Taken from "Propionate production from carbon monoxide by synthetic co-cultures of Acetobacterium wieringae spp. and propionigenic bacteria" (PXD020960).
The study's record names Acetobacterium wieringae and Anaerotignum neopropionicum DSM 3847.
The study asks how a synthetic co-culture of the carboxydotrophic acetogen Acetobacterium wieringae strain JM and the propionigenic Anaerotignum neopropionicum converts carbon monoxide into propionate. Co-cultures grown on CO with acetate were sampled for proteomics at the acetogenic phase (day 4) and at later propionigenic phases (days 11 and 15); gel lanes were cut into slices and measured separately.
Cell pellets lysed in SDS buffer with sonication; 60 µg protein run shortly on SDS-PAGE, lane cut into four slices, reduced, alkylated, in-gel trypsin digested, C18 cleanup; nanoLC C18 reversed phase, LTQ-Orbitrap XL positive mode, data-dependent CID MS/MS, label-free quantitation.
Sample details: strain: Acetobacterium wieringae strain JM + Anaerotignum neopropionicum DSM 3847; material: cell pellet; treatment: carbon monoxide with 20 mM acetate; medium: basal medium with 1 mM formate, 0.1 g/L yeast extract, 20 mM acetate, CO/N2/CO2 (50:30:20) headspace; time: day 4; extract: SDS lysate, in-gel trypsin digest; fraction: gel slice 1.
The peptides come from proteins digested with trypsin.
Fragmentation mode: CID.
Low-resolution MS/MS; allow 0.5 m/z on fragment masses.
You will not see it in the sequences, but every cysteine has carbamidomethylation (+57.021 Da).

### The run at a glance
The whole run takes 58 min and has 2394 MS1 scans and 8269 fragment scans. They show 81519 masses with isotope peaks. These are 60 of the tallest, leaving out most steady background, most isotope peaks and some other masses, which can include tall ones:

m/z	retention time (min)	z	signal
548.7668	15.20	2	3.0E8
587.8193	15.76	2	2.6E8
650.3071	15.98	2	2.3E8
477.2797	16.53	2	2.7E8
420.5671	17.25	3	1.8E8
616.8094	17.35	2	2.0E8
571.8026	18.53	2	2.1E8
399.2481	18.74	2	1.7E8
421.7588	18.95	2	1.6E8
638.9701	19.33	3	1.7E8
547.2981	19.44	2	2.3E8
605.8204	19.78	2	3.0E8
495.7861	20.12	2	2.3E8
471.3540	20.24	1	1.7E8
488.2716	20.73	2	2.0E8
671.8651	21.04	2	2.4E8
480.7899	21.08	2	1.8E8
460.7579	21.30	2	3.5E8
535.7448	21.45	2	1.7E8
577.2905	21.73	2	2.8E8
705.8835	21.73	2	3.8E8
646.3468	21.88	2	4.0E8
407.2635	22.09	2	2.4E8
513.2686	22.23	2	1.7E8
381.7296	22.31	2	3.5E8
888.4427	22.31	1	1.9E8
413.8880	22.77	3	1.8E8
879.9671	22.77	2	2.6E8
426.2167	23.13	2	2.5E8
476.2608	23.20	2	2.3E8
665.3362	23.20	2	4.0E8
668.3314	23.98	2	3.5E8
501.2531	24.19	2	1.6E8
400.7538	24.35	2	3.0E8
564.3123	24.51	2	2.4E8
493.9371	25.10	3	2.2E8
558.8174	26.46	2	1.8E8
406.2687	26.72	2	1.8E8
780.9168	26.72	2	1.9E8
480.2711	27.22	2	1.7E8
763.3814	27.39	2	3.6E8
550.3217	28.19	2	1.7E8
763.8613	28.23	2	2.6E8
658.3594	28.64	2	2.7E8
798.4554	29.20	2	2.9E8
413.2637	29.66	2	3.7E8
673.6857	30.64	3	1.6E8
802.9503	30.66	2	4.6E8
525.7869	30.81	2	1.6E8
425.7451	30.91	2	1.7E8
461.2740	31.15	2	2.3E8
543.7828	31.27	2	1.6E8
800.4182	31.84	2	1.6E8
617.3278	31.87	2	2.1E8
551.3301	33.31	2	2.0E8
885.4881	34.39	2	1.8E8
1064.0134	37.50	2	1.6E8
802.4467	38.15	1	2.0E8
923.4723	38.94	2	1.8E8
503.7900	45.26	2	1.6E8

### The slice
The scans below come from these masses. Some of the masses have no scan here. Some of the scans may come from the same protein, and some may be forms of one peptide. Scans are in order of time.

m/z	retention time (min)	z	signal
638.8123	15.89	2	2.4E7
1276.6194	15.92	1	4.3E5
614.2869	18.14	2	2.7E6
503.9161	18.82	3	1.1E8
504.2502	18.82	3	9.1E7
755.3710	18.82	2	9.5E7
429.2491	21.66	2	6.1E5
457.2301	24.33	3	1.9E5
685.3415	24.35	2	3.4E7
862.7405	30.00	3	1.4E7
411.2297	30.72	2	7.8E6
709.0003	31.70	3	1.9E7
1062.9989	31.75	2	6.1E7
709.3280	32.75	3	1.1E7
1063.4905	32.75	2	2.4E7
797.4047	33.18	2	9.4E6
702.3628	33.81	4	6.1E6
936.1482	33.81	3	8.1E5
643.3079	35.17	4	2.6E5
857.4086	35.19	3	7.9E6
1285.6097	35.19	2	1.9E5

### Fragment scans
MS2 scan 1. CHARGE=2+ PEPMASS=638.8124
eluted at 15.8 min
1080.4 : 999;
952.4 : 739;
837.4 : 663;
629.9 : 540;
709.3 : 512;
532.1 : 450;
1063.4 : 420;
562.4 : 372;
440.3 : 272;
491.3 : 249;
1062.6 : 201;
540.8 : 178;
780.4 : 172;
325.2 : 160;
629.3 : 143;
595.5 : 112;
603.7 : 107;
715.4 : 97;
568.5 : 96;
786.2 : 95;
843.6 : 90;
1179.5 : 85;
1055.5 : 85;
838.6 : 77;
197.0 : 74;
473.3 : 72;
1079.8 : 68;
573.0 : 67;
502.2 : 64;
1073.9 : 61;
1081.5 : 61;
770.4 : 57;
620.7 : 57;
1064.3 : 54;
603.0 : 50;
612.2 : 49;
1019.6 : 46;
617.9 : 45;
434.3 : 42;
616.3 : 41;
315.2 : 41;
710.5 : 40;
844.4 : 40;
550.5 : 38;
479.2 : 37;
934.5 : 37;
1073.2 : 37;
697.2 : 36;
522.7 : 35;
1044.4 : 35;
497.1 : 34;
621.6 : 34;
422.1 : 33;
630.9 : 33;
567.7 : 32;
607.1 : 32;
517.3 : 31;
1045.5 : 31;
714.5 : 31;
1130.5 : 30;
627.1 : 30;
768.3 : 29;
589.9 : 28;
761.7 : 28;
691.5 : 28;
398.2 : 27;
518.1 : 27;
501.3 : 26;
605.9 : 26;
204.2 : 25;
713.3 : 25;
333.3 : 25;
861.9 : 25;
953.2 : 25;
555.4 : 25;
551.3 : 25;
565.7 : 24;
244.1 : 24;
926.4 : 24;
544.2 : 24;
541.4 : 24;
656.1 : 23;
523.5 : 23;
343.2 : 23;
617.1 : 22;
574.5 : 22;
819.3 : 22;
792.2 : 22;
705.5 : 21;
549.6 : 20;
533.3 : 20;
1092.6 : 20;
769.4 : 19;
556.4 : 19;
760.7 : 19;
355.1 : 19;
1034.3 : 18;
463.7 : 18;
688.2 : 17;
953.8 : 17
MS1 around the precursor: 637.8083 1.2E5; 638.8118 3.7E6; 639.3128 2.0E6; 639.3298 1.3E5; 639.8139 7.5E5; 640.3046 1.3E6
Sequences that fit:
- PVQDGAFAGTEGK, firm
From: Clostridial hydrophobic W (FXB42_07820, A0A5D0WNU2)
Peak annotations:
  197.0 b_2
  204.2 y_2
  315.2 y_3-H2O
  325.2 b_3
  333.3 y_3
  422.1 b_4-H2O
  434.3 y_4
  440.3 b_4
  473.3 y_5-H2O
  479.2 b_5-H2O
  491.3 y_5
  540.8 y_11²⁺
  544.2 y_6-H2O
  562.4 y_6
  568.5 b_6
  629.9 prec-H2O²⁺
  709.3 y_7
  715.4 b_7
  768.3 b_8-H2O
  780.4 y_8
  786.2 b_8
  819.3 y_9-H2O
  837.4 y_9
  838.6 y_9 isotope
  843.6 b_9
  844.4 b_9 isotope
  926.4 b_10-H2O
  934.5 y_10-H2O
  952.4 y_10
  953.2 y_10 isotope
  1055.5 b_11-H2O
  1062.6 y_11-H2O
  1063.4 y_11-NH3
  1064.3 y_11-NH3 isotope
  1080.4 y_11
  1081.5 y_11 isotope
  1130.5 b_12
  1179.5 y_12

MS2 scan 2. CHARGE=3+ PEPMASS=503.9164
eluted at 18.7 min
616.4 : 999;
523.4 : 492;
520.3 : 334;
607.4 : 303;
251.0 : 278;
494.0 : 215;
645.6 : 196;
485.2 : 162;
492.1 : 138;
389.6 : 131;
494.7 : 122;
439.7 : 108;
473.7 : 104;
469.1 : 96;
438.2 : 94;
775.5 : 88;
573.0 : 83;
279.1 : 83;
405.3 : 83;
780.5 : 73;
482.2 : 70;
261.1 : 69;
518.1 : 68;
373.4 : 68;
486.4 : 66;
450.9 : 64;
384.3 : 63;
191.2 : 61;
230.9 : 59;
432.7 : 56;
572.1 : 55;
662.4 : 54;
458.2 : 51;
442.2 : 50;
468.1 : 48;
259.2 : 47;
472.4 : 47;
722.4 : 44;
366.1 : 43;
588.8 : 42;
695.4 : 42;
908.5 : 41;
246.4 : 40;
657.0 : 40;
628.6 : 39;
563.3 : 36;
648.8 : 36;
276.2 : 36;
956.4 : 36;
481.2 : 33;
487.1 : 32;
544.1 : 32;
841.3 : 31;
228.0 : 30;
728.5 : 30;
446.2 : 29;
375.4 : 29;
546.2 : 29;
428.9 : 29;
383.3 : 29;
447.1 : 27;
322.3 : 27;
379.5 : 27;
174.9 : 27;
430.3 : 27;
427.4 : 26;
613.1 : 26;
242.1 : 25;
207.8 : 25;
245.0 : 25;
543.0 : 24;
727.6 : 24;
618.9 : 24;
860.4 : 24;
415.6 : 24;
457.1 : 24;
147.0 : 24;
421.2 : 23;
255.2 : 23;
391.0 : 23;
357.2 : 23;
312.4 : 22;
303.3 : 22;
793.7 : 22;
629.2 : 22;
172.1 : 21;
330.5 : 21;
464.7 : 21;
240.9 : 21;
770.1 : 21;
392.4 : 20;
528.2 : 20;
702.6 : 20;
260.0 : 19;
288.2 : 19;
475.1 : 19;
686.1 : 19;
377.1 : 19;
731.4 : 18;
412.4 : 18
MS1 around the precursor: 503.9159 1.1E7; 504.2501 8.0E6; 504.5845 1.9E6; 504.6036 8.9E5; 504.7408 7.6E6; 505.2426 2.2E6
Sequences that fit:
- DYSVVYTGHVQNK, firm
From: Clostridial hydrophobic W (FXB42_07820, A0A5D0WNU2)
Peak annotations:
  147.0 y_1
  251.0 a_2
  279.1 b_2
  366.1 b_3
  473.7 y_8²⁺
  523.4 y_9²⁺
  573.0 y_10²⁺
  607.4 y_5-H2O
  616.4 y_11²⁺

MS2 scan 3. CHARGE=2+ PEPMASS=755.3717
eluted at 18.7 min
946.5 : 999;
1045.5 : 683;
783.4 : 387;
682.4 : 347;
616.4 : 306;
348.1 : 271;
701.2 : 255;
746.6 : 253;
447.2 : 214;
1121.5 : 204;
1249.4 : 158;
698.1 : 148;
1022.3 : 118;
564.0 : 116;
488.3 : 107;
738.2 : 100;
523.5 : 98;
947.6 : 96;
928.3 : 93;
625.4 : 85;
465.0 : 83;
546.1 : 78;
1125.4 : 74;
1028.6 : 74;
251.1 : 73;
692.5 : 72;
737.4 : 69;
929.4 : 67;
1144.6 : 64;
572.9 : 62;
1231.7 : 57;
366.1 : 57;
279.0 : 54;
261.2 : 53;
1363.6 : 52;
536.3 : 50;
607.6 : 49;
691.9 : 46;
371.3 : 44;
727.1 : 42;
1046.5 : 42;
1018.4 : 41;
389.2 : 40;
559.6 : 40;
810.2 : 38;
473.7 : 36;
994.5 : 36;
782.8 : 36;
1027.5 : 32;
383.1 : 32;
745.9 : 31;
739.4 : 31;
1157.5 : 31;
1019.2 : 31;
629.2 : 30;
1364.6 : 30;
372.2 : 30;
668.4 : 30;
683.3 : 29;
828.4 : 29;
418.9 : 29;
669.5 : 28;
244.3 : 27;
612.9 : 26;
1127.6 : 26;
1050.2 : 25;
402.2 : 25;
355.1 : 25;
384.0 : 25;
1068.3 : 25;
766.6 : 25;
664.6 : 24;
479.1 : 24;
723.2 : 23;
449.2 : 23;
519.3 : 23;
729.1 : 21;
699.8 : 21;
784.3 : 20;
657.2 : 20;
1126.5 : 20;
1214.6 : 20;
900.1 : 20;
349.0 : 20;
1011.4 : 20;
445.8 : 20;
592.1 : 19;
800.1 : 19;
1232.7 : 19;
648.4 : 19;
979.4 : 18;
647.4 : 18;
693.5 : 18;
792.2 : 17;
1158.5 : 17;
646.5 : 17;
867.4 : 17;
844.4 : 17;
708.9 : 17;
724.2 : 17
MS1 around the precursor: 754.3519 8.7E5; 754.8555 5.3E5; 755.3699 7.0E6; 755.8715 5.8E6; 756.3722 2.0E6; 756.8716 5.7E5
The same neutral mass as scan 2, at another charge and at about the same time. Shared peaks include scan 2's b_2, b_3, y_9²⁺ and y_11²⁺.
Sequences that fit:
- DYSVVYTGHVQNK, firm
From: Clostridial hydrophobic W (FXB42_07820, A0A5D0WNU2)
Peak annotations:
  251.1 a_2
  279.0 b_2
  348.1 b_3-H2O
  366.1 b_3
  371.3 y_3-H2O
  389.2 y_3
  447.2 b_4-H2O
  465.0 b_4 or y_8-H2O²⁺
  488.3 y_4
  523.5 y_9²⁺
  536.3 a_5
  546.1 b_5-H2O
  564.0 b_5 or y_10-H2O²⁺
  616.4 y_11²⁺
  625.4 y_5
  682.4 y_6
  683.3 y_6 isotope
  698.1 y_12²⁺
  746.6 prec-H2O²⁺
  783.4 y_7
  784.3 y_7 isotope
  828.4 b_7
  928.3 y_8-H2O
  946.5 y_8
  947.6 y_8 isotope
  994.5 a_9
  1022.3 b_9
  1027.5 y_9-H2O
  1045.5 y_9
  1046.5 y_9 isotope
  1121.5 b_10
  1127.6 y_10-NH3
  1144.6 y_10
  1249.4 b_11
  1363.6 b_12
  1364.6 b_12 isotope

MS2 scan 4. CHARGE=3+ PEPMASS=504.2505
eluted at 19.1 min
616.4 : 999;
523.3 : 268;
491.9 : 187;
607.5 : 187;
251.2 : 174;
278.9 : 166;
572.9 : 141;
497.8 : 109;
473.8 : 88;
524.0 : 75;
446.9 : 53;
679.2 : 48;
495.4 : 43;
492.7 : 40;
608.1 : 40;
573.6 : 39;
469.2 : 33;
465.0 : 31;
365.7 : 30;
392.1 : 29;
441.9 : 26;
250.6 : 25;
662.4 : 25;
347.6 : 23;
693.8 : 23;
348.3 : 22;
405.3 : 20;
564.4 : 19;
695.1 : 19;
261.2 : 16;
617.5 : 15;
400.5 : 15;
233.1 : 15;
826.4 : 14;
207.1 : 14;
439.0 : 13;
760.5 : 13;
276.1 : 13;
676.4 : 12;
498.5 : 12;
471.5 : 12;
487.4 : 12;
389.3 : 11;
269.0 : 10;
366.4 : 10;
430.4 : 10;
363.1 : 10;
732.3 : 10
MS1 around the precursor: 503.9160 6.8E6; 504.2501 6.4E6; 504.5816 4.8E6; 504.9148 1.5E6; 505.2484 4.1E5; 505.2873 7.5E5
Sequences that fit:
- DYSVVYTGHVQNK isolated at M+1, firm
From: Clostridial hydrophobic W (FXB42_07820, A0A5D0WNU2)
Peak annotations:
  278.9 b_2
  392.1 y_7²⁺
  465.0 b_4
  473.8 y_8²⁺
  497.8 prec-H2O³⁺
  523.3 y_9²⁺
  572.9 y_10²⁺
  616.4 y_11²⁺

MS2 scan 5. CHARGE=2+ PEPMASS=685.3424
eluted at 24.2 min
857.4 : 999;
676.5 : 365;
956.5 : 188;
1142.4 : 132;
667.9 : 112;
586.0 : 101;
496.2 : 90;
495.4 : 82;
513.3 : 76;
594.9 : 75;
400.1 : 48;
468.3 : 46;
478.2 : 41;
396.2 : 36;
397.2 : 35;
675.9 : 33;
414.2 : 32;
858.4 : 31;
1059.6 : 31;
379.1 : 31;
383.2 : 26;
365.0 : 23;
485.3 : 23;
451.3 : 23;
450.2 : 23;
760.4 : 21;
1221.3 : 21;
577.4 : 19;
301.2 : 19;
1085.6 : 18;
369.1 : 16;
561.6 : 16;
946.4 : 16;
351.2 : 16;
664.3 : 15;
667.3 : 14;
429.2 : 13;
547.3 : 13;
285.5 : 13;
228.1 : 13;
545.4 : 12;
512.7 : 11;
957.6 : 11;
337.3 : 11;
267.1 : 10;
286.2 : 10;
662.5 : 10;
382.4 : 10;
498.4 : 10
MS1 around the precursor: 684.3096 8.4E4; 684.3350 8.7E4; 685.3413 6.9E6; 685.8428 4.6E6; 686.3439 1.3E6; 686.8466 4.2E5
Sequences that fit:
- LNGEVPAGAHIEY, firm
From: Clostridial hydrophobic W (FXB42_07820, A0A5D0WNU2)
Peak annotations:
  267.1 b_3-H2O
  396.2 b_4-H2O
  414.2 b_4
  485.3 a_5
  495.4 b_5-H2O
  496.2 b_5-NH3
  513.3 b_5
  586.0 b_12-H2O²⁺
  594.9 b_12²⁺
  676.5 prec-H2O²⁺
  760.4 y_7
  857.4 y_8
  858.4 y_8 isotope
  946.4 b_10
  956.5 y_9
  957.6 y_9 isotope
  1059.6 b_11
  1142.4 y_11

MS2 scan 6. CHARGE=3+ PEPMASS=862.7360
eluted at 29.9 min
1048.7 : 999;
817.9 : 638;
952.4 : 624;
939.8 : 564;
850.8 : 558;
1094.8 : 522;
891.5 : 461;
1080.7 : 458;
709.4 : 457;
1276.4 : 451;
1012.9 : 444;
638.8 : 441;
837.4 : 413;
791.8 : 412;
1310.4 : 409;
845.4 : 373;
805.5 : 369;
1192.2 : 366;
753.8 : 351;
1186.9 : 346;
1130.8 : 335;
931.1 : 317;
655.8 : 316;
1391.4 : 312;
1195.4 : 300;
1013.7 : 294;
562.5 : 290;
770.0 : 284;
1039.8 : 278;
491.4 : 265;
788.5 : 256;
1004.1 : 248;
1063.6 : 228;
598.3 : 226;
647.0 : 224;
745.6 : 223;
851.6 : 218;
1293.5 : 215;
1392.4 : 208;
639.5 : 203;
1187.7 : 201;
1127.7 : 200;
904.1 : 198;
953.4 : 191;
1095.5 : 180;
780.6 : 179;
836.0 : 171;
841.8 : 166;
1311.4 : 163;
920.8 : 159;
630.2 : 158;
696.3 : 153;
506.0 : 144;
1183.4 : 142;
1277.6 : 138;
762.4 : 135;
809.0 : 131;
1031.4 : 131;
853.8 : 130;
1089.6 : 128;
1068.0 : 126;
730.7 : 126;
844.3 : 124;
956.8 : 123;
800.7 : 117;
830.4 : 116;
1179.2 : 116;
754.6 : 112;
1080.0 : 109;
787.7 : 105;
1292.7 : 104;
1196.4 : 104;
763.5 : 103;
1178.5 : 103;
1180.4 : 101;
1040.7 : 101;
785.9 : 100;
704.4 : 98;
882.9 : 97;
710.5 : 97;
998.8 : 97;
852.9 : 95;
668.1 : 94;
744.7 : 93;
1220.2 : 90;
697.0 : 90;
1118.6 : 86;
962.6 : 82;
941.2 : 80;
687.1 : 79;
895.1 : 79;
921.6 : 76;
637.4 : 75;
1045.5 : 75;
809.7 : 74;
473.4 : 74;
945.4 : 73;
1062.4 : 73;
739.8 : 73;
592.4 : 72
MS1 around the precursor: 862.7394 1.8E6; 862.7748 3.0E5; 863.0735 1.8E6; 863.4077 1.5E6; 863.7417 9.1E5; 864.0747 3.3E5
Against scan 1, the neutral mass is about 1309.58 Da heavier. Recurring here: scan 1's y_5, y_6, y_7, y_8, y_9, y_10 and y_11.
Sequences that fit:
- QVHVQNVGWM[Oxidation]DPVQDGAFAGTEGK, good
- QVHVQNVGW[Oxidation]MDPVQDGAFAGTEGK, speculative
From: Clostridial hydrophobic W (FXB42_07820, A0A5D0WNU2)
Peak annotations under the best match:
  473.4 y_5-H2O
  491.4 y_5
  562.5 y_6
  592.4 b_5
  598.3 b_10²⁺
  638.8 y_13²⁺
  655.8 b_11²⁺
  696.3 y_14²⁺
  704.4 b_12²⁺
  709.4 y_7
  710.5 y_7 isotope
  753.8 b_13²⁺
  770.0 y_15²⁺
  780.6 y_8
  805.5 b_7
  817.9 b_14²⁺
  837.4 y_9
  891.5 y_17²⁺
  895.1 b_16-H2O²⁺
  904.1 b_16²⁺
  939.8 b_17²⁺
  941.2 y_18²⁺
  952.4 y_10
  953.4 y_10 isotope
  1012.9 b_18²⁺
  1048.7 b_19²⁺ or b_9
  1080.7 y_11
  1127.7 b_21²⁺
  1192.2 b_22²⁺
  1195.4 b_10
  1196.4 b_10 isotope
  1276.4 y_13
  1277.6 y_13 isotope
  1292.7 b_11-H2O
  1293.5 b_11-NH3

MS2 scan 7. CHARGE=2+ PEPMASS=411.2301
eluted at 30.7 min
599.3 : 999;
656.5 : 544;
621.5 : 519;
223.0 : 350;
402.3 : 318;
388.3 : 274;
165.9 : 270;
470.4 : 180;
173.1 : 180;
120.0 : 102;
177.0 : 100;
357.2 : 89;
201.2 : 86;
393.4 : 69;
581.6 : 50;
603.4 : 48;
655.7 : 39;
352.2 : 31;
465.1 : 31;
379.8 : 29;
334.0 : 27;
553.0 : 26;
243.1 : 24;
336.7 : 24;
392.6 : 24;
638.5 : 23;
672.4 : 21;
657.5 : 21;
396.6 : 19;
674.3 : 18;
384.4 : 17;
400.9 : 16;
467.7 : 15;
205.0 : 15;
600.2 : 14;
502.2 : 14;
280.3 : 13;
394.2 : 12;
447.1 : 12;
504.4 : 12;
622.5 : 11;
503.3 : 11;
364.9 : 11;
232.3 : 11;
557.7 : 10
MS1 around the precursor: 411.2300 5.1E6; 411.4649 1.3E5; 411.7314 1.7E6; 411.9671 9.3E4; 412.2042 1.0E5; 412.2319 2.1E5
Sequences that fit:
- SLRLEGF, tentative
- SLRIEGF, tentative
From: Clostridial hydrophobic W (FXB42_07820, A0A5D0WNU2)
Peak annotations under the best match:
  120.0 imm(F)
  165.9 y_1
  173.1 a_2
  201.2 b_2
  223.0 y_2
  334.0 y_3-H2O
  352.2 y_3
  357.2 b_3
  402.3 prec-H2O²⁺
  465.1 y_4
  470.4 b_4
  599.3 b_5
  600.2 b_5 isotope
  603.4 y_5-H2O
  621.5 y_5
  622.5 y_5 isotope
  638.5 b_6-H2O
  656.5 b_6
  657.5 b_6 isotope

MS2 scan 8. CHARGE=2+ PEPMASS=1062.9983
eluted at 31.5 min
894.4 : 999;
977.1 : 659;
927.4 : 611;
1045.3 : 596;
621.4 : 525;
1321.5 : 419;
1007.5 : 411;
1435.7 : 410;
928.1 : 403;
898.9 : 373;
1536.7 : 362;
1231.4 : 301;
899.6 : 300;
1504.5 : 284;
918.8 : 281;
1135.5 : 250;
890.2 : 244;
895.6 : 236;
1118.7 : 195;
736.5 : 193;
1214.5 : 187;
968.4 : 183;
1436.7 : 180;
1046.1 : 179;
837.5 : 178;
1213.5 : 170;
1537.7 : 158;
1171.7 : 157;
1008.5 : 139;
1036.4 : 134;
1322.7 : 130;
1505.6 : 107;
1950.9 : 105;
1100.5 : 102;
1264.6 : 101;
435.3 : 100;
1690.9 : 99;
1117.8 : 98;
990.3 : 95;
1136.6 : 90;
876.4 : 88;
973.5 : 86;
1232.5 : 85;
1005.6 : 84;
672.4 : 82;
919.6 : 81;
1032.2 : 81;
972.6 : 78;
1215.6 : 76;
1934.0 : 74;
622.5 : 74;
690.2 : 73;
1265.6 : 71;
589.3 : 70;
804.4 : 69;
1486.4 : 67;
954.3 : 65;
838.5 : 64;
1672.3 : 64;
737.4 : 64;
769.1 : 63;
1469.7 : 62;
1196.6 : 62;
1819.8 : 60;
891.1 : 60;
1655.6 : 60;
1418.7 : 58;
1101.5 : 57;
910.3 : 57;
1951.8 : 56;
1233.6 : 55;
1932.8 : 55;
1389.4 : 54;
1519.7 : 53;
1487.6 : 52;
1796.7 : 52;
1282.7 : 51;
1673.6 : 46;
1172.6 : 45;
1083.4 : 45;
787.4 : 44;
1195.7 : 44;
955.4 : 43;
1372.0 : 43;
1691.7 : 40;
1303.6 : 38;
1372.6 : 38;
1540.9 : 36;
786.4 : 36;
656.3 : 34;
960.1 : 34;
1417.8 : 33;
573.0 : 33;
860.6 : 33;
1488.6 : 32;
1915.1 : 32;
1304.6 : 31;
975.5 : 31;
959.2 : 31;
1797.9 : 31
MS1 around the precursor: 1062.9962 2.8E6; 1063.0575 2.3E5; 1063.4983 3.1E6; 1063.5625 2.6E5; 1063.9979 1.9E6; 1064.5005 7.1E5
Sequences that fit:
- GDVGPYTNGEQLGTDGEFLR, firm
From: Clostridial hydrophobic W (FXB42_07820, A0A5D0WNU2)
Peak annotations:
  435.3 y_3
  589.3 b_6
  621.4 y_5
  622.5 y_5 isotope
  672.4 b_7-H2O
  690.2 b_7
  736.5 y_6
  737.4 y_6 isotope
  786.4 b_8-H2O
  787.4 b_8-NH3
  804.4 b_8
  837.5 y_7
  838.5 y_7 isotope
  876.4 y_8-H2O
  890.2 y_16-H2O²⁺
  894.4 y_8
  898.9 y_16²⁺
  927.4 y_17²⁺
  972.6 b_10-H2O
  973.5 b_10-NH3
  977.1 y_18²⁺
  990.3 b_10
  1007.5 y_9
  1008.5 y_9 isotope
  1100.5 b_11-H2O
  1118.7 b_11 or y_10-NH3
  1135.5 y_10
  1136.6 y_10 isotope
  1213.5 b_12-H2O
  1214.5 b_12-NH3
  1215.6 b_12-NH3 isotope
  1231.4 b_12
  1232.5 b_12 isotope
  1264.6 y_11
  1265.6 y_11 isotope
  1303.6 y_12-H2O
  1321.5 y_12
  1322.7 y_12 isotope
  1372.6 b_14-NH3
  1417.8 y_13-H2O
  1418.7 y_13-NH3
  1435.7 y_13
  1436.7 y_13 isotope
  1504.5 b_15
  1505.6 b_15 isotope
  1519.7 y_14-NH3
  1536.7 y_14
  1537.7 y_14 isotope
  1673.6 b_17-NH3
  1690.9 b_17
  1819.8 b_18-H2O
  1932.8 b_19-H2O
  1950.9 b_19
  1951.8 b_19 isotope

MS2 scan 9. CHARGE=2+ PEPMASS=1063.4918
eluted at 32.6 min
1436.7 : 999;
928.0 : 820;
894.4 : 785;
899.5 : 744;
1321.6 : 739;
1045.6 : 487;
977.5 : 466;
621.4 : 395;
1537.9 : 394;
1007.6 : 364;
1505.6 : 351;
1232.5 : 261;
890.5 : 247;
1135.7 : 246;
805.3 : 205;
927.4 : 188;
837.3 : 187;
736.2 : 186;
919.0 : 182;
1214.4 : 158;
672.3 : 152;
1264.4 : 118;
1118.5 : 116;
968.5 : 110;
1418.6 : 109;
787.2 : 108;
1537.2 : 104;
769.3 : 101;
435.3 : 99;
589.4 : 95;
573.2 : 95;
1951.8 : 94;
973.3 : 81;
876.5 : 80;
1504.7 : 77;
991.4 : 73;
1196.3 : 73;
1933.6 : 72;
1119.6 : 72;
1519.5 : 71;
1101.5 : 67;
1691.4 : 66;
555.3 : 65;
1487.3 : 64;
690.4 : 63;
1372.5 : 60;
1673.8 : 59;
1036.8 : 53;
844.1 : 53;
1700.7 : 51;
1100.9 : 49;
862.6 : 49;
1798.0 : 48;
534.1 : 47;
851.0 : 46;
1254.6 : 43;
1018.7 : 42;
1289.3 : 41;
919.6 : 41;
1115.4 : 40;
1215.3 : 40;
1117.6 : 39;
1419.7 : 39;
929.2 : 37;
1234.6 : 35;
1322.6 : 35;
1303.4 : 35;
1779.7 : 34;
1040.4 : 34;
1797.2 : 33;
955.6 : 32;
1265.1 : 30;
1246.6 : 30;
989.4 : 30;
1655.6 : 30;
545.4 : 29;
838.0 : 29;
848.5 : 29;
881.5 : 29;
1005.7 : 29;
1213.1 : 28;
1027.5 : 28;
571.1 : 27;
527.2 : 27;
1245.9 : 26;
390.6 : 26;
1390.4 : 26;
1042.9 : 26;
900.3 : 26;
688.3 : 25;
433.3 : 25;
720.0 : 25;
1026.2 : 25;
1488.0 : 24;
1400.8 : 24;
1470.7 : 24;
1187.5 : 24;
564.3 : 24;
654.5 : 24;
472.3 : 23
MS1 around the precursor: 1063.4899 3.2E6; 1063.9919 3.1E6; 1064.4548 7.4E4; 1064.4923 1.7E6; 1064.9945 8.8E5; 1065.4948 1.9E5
Compared with scan 8, this peptide measures about 0.99 Da heavier. The peaks in common include scan 8's y_6, y_7, y_8, y_9, y_10, y_11, y_12 and y_18²⁺.
Sequences that fit:
- GDVGPYTN[Deamidated]GEQLGTDGEFLR, firm
From: Clostridial hydrophobic W (FXB42_07820, A0A5D0WNU2)
Peak annotations:
  435.3 y_3
  564.3 y_4
  571.1 b_6-H2O
  589.4 b_6
  621.4 y_5
  672.3 b_7-H2O
  690.4 b_7
  736.2 y_6
  769.3 y_14²⁺
  787.2 b_8-H2O
  805.3 b_8
  837.3 y_7
  851.0 y_15²⁺
  876.5 y_8-H2O
  890.5 y_16-H2O²⁺
  894.4 y_8
  899.5 y_16²⁺
  919.0 y_17-H2O²⁺
  928.0 y_17²⁺
  968.5 y_18-H2O²⁺
  973.3 b_10-H2O
  977.5 y_18²⁺
  989.4 y_9-H2O
  991.4 b_10
  1007.6 y_9
  1101.5 b_11-H2O
  1117.6 y_10-H2O
  1118.5 y_10-NH3
  1135.7 y_10
  1214.4 b_12-H2O
  1215.3 b_12-H2O isotope
  1232.5 b_12
  1246.6 y_11-H2O
  1264.4 y_11
  1321.6 y_12
  1322.6 y_12 isotope
  1372.5 b_14-H2O
  1418.6 y_13-H2O
  1436.7 y_13
  1505.6 b_15
  1537.9 y_14
  1673.8 b_17-H2O
  1700.7 y_15
  1779.7 y_16-H2O
  1798.0 y_16
  1951.8 b_19

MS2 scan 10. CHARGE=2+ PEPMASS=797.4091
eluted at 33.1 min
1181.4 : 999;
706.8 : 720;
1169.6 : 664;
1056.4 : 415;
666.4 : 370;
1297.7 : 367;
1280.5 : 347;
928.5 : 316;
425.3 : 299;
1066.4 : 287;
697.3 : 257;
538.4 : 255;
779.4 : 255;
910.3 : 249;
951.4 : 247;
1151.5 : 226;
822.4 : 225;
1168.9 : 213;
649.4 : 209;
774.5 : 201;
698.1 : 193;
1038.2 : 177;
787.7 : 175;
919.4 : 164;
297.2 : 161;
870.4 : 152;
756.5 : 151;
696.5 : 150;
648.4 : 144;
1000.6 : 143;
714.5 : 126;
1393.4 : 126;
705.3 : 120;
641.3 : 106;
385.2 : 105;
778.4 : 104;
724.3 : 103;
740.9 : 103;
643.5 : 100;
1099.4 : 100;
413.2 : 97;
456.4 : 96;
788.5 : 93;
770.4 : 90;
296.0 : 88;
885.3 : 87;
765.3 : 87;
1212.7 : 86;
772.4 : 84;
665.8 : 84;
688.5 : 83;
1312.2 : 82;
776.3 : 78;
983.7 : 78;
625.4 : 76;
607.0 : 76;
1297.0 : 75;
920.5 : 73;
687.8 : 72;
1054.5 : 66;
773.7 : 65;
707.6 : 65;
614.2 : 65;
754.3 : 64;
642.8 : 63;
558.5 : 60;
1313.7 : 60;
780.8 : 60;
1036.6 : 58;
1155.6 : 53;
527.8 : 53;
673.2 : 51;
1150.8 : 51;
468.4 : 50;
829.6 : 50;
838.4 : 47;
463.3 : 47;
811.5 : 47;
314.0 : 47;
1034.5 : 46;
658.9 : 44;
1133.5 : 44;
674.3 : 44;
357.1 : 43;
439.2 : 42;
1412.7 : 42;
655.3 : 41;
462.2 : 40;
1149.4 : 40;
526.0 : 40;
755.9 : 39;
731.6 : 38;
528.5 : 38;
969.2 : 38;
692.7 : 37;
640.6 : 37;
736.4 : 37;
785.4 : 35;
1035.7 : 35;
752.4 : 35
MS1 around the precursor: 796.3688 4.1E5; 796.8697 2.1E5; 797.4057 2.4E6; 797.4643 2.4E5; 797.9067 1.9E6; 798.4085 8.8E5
Sequences that fit:
- ISLVDDEGVQLKDY, firm
From: Clostridial hydrophobic W (FXB42_07820, A0A5D0WNU2)
Peak annotations:
  296.0 b_3-H2O
  297.2 y_2
  314.0 b_3
  385.2 a_4
  413.2 b_4
  425.3 y_3
  538.4 y_4
  625.4 b_6-H2O
  643.5 b_6
  648.4 y_5-H2O
  649.4 b_12²⁺ or y_5-NH3
  666.4 y_5
  697.3 y_12²⁺
  706.8 b_13²⁺
  740.9 y_13²⁺
  754.3 b_7-H2O
  765.3 y_6
  772.4 b_7
  822.4 y_7
  910.3 b_9-H2O
  928.5 b_9
  951.4 y_8
  1056.4 b_10
  1066.4 y_9
  1151.5 b_11-H2O
  1169.6 b_11
  1181.4 y_10
  1280.5 y_11
  1297.7 b_12
  1393.4 y_12
  1412.7 b_13

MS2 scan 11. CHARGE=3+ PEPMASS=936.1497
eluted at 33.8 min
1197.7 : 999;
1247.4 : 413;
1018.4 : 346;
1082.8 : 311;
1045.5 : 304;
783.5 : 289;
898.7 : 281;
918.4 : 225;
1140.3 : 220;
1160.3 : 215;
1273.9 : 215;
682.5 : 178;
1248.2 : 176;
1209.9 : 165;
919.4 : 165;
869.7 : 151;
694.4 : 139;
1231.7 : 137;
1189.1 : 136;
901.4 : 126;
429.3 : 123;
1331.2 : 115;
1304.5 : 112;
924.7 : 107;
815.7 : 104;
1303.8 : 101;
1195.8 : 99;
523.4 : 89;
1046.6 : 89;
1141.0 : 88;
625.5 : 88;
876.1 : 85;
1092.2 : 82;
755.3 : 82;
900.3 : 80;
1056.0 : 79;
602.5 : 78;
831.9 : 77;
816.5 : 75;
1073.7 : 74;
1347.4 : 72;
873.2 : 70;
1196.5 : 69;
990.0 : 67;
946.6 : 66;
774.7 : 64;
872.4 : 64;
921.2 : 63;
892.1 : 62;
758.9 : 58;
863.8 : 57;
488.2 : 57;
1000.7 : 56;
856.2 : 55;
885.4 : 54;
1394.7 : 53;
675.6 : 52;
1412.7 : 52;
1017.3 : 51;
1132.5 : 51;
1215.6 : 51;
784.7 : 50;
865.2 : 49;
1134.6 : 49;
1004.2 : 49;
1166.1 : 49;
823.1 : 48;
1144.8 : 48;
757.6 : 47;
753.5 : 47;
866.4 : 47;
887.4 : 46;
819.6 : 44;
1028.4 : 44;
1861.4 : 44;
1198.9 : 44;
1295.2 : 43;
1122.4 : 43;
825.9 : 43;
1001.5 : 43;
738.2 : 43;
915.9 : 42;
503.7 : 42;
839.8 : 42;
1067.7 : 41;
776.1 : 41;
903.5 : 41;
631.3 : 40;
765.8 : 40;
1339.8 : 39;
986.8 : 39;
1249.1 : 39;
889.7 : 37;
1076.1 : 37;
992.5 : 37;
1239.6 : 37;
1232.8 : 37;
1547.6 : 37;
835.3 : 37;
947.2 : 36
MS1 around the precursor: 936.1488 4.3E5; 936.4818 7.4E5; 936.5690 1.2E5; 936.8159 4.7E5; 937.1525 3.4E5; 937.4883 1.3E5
Relative to scan 10, the neutral mass is about 1212.62 Da heavier. Shared peaks include scan 10's b_13. Moved by the same mass, divided by the ion's charge: scan 10's y_12²⁺ to 1303.8 (y_23²⁺ here), y_13²⁺ to 1347.4 (y_24²⁺ here).
Sequences that fit:
- ISLVDDEGVQLKDYSVVYTGHVQNK, firm
From: Clostridial hydrophobic W (FXB42_07820, A0A5D0WNU2)
Peak annotations:
  488.2 y_4
  523.4 y_9²⁺
  625.5 y_5
  682.5 y_6
  755.3 y_13²⁺
  783.5 y_7
  784.7 y_7 isotope
  819.6 y_14²⁺
  869.7 y_23³⁺
  876.1 y_15²⁺
  898.7 y_24³⁺
  946.6 y_8
  1018.4 y_18²⁺
  1045.5 y_9
  1046.6 y_9 isotope
  1082.8 y_19²⁺
  1140.3 y_20²⁺
  1144.8 y_10
  1160.3 b_21²⁺
  1197.7 y_21²⁺
  1209.9 b_22²⁺
  1231.7 y_11
  1232.8 y_11 isotope
  1247.4 y_22²⁺
  1273.9 b_23²⁺
  1303.8 y_23²⁺
  1347.4 y_24²⁺
  1412.7 b_13

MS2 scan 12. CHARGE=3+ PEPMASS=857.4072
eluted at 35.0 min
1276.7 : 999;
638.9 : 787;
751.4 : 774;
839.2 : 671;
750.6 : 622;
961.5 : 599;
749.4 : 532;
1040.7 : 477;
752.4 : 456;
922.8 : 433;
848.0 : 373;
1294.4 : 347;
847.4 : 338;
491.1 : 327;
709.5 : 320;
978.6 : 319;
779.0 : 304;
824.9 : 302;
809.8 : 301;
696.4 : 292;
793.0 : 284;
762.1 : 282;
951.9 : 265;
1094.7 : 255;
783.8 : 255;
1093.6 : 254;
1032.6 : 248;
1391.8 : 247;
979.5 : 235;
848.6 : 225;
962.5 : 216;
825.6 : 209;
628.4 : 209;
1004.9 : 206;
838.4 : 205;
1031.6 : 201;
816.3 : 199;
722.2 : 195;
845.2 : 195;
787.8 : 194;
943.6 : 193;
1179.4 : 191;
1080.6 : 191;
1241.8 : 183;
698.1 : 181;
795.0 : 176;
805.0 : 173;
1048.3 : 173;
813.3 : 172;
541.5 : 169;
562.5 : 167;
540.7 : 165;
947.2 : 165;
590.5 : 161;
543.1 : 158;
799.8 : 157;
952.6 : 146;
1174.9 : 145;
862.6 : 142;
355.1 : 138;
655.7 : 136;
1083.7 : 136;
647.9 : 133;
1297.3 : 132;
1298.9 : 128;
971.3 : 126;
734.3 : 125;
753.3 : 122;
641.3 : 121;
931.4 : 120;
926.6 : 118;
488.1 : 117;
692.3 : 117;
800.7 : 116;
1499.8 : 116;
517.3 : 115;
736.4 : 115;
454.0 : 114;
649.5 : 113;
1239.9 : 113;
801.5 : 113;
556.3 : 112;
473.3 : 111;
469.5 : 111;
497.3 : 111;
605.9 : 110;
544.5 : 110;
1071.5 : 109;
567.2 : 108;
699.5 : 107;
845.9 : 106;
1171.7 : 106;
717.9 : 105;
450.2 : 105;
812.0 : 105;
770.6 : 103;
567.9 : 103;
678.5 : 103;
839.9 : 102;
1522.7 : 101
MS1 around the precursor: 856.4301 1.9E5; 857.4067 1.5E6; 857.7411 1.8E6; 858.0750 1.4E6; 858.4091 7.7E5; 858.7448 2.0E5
Compared with scan 6, this peptide measures about 15.99 Da lighter. Shared peaks include scan 6's y_5, y_7, y_13 and y_13²⁺. Shifted by that mass, divided by the ion's charge: that scan's b_11²⁺ to 647.9, b_14²⁺ to 809.8, b_17²⁺ to 931.4, b_18²⁺ to 1004.9.
Sequences that fit:
- QVHVQNVGWMDPVQDGAFAGTEGK, firm
From: Clostridial hydrophobic W (FXB42_07820, A0A5D0WNU2)
Peak annotations:
  491.1 y_5
  590.5 y_12²⁺ or b_10²⁺
  638.9 y_13²⁺
  647.9 b_11²⁺
  696.4 y_14²⁺ or b_12²⁺
  709.5 y_7
  762.1 y_15²⁺ or y_8-H2O
  809.8 b_14²⁺
  931.4 b_17²⁺
  1004.9 b_18²⁺
  1040.7 b_19²⁺
  1048.3 b_9
  1179.4 y_12 or b_10
  1276.7 y_13
  1294.4 b_11
  1522.7 y_15

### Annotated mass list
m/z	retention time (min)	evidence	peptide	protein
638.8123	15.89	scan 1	PVQDGAFAGTEGK	Clostridial hydrophobic W (A0A5D0WNU2)
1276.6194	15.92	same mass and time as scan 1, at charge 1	PVQDGAFAGTEGK	Clostridial hydrophobic W (A0A5D0WNU2)
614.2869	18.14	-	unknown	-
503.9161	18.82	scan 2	DYSVVYTGHVQNK	Clostridial hydrophobic W (A0A5D0WNU2)
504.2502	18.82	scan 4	DYSVVYTGHVQNK isolated at M+1	Clostridial hydrophobic W (A0A5D0WNU2)
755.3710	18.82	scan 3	DYSVVYTGHVQNK	Clostridial hydrophobic W (A0A5D0WNU2)
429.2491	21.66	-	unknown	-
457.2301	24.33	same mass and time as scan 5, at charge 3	LNGEVPAGAHIEY	Clostridial hydrophobic W (A0A5D0WNU2)
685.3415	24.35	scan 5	LNGEVPAGAHIEY	Clostridial hydrophobic W (A0A5D0WNU2)
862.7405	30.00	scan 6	QVHVQNVGWM[Oxidation]DPVQDGAFAGTEGK (site uncertain)	Clostridial hydrophobic W (A0A5D0WNU2)
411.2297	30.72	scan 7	SLRLEGF (I or L uncertain)	Clostridial hydrophobic W (A0A5D0WNU2)
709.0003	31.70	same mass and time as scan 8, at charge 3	GDVGPYTNGEQLGTDGEFLR	Clostridial hydrophobic W (A0A5D0WNU2)
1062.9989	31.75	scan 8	GDVGPYTNGEQLGTDGEFLR	Clostridial hydrophobic W (A0A5D0WNU2)
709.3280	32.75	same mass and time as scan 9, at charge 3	GDVGPYTN[Deamidated]GEQLGTDGEFLR	Clostridial hydrophobic W (A0A5D0WNU2)
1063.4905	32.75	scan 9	GDVGPYTN[Deamidated]GEQLGTDGEFLR	Clostridial hydrophobic W (A0A5D0WNU2)
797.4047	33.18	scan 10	ISLVDDEGVQLKDY	Clostridial hydrophobic W (A0A5D0WNU2)
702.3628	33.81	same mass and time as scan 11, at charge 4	ISLVDDEGVQLKDYSVVYTGHVQNK	Clostridial hydrophobic W (A0A5D0WNU2)
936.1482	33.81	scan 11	ISLVDDEGVQLKDYSVVYTGHVQNK	Clostridial hydrophobic W (A0A5D0WNU2)
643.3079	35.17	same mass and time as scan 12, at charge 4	QVHVQNVGWMDPVQDGAFAGTEGK	Clostridial hydrophobic W (A0A5D0WNU2)
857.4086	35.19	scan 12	QVHVQNVGWMDPVQDGAFAGTEGK	Clostridial hydrophobic W (A0A5D0WNU2)
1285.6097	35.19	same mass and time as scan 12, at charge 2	QVHVQNVGWMDPVQDGAFAGTEGK	Clostridial hydrophobic W (A0A5D0WNU2)

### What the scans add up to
- Scans 1, 2, 3, 4, 5, 6, 7, 8, 9, 10, 11 and 12: 8 peptides of Clostridial hydrophobic W (FXB42_07820, A0A5D0WNU2). These scans cover residues 83-89, 93-129 and 138-182 of its 1113 residues.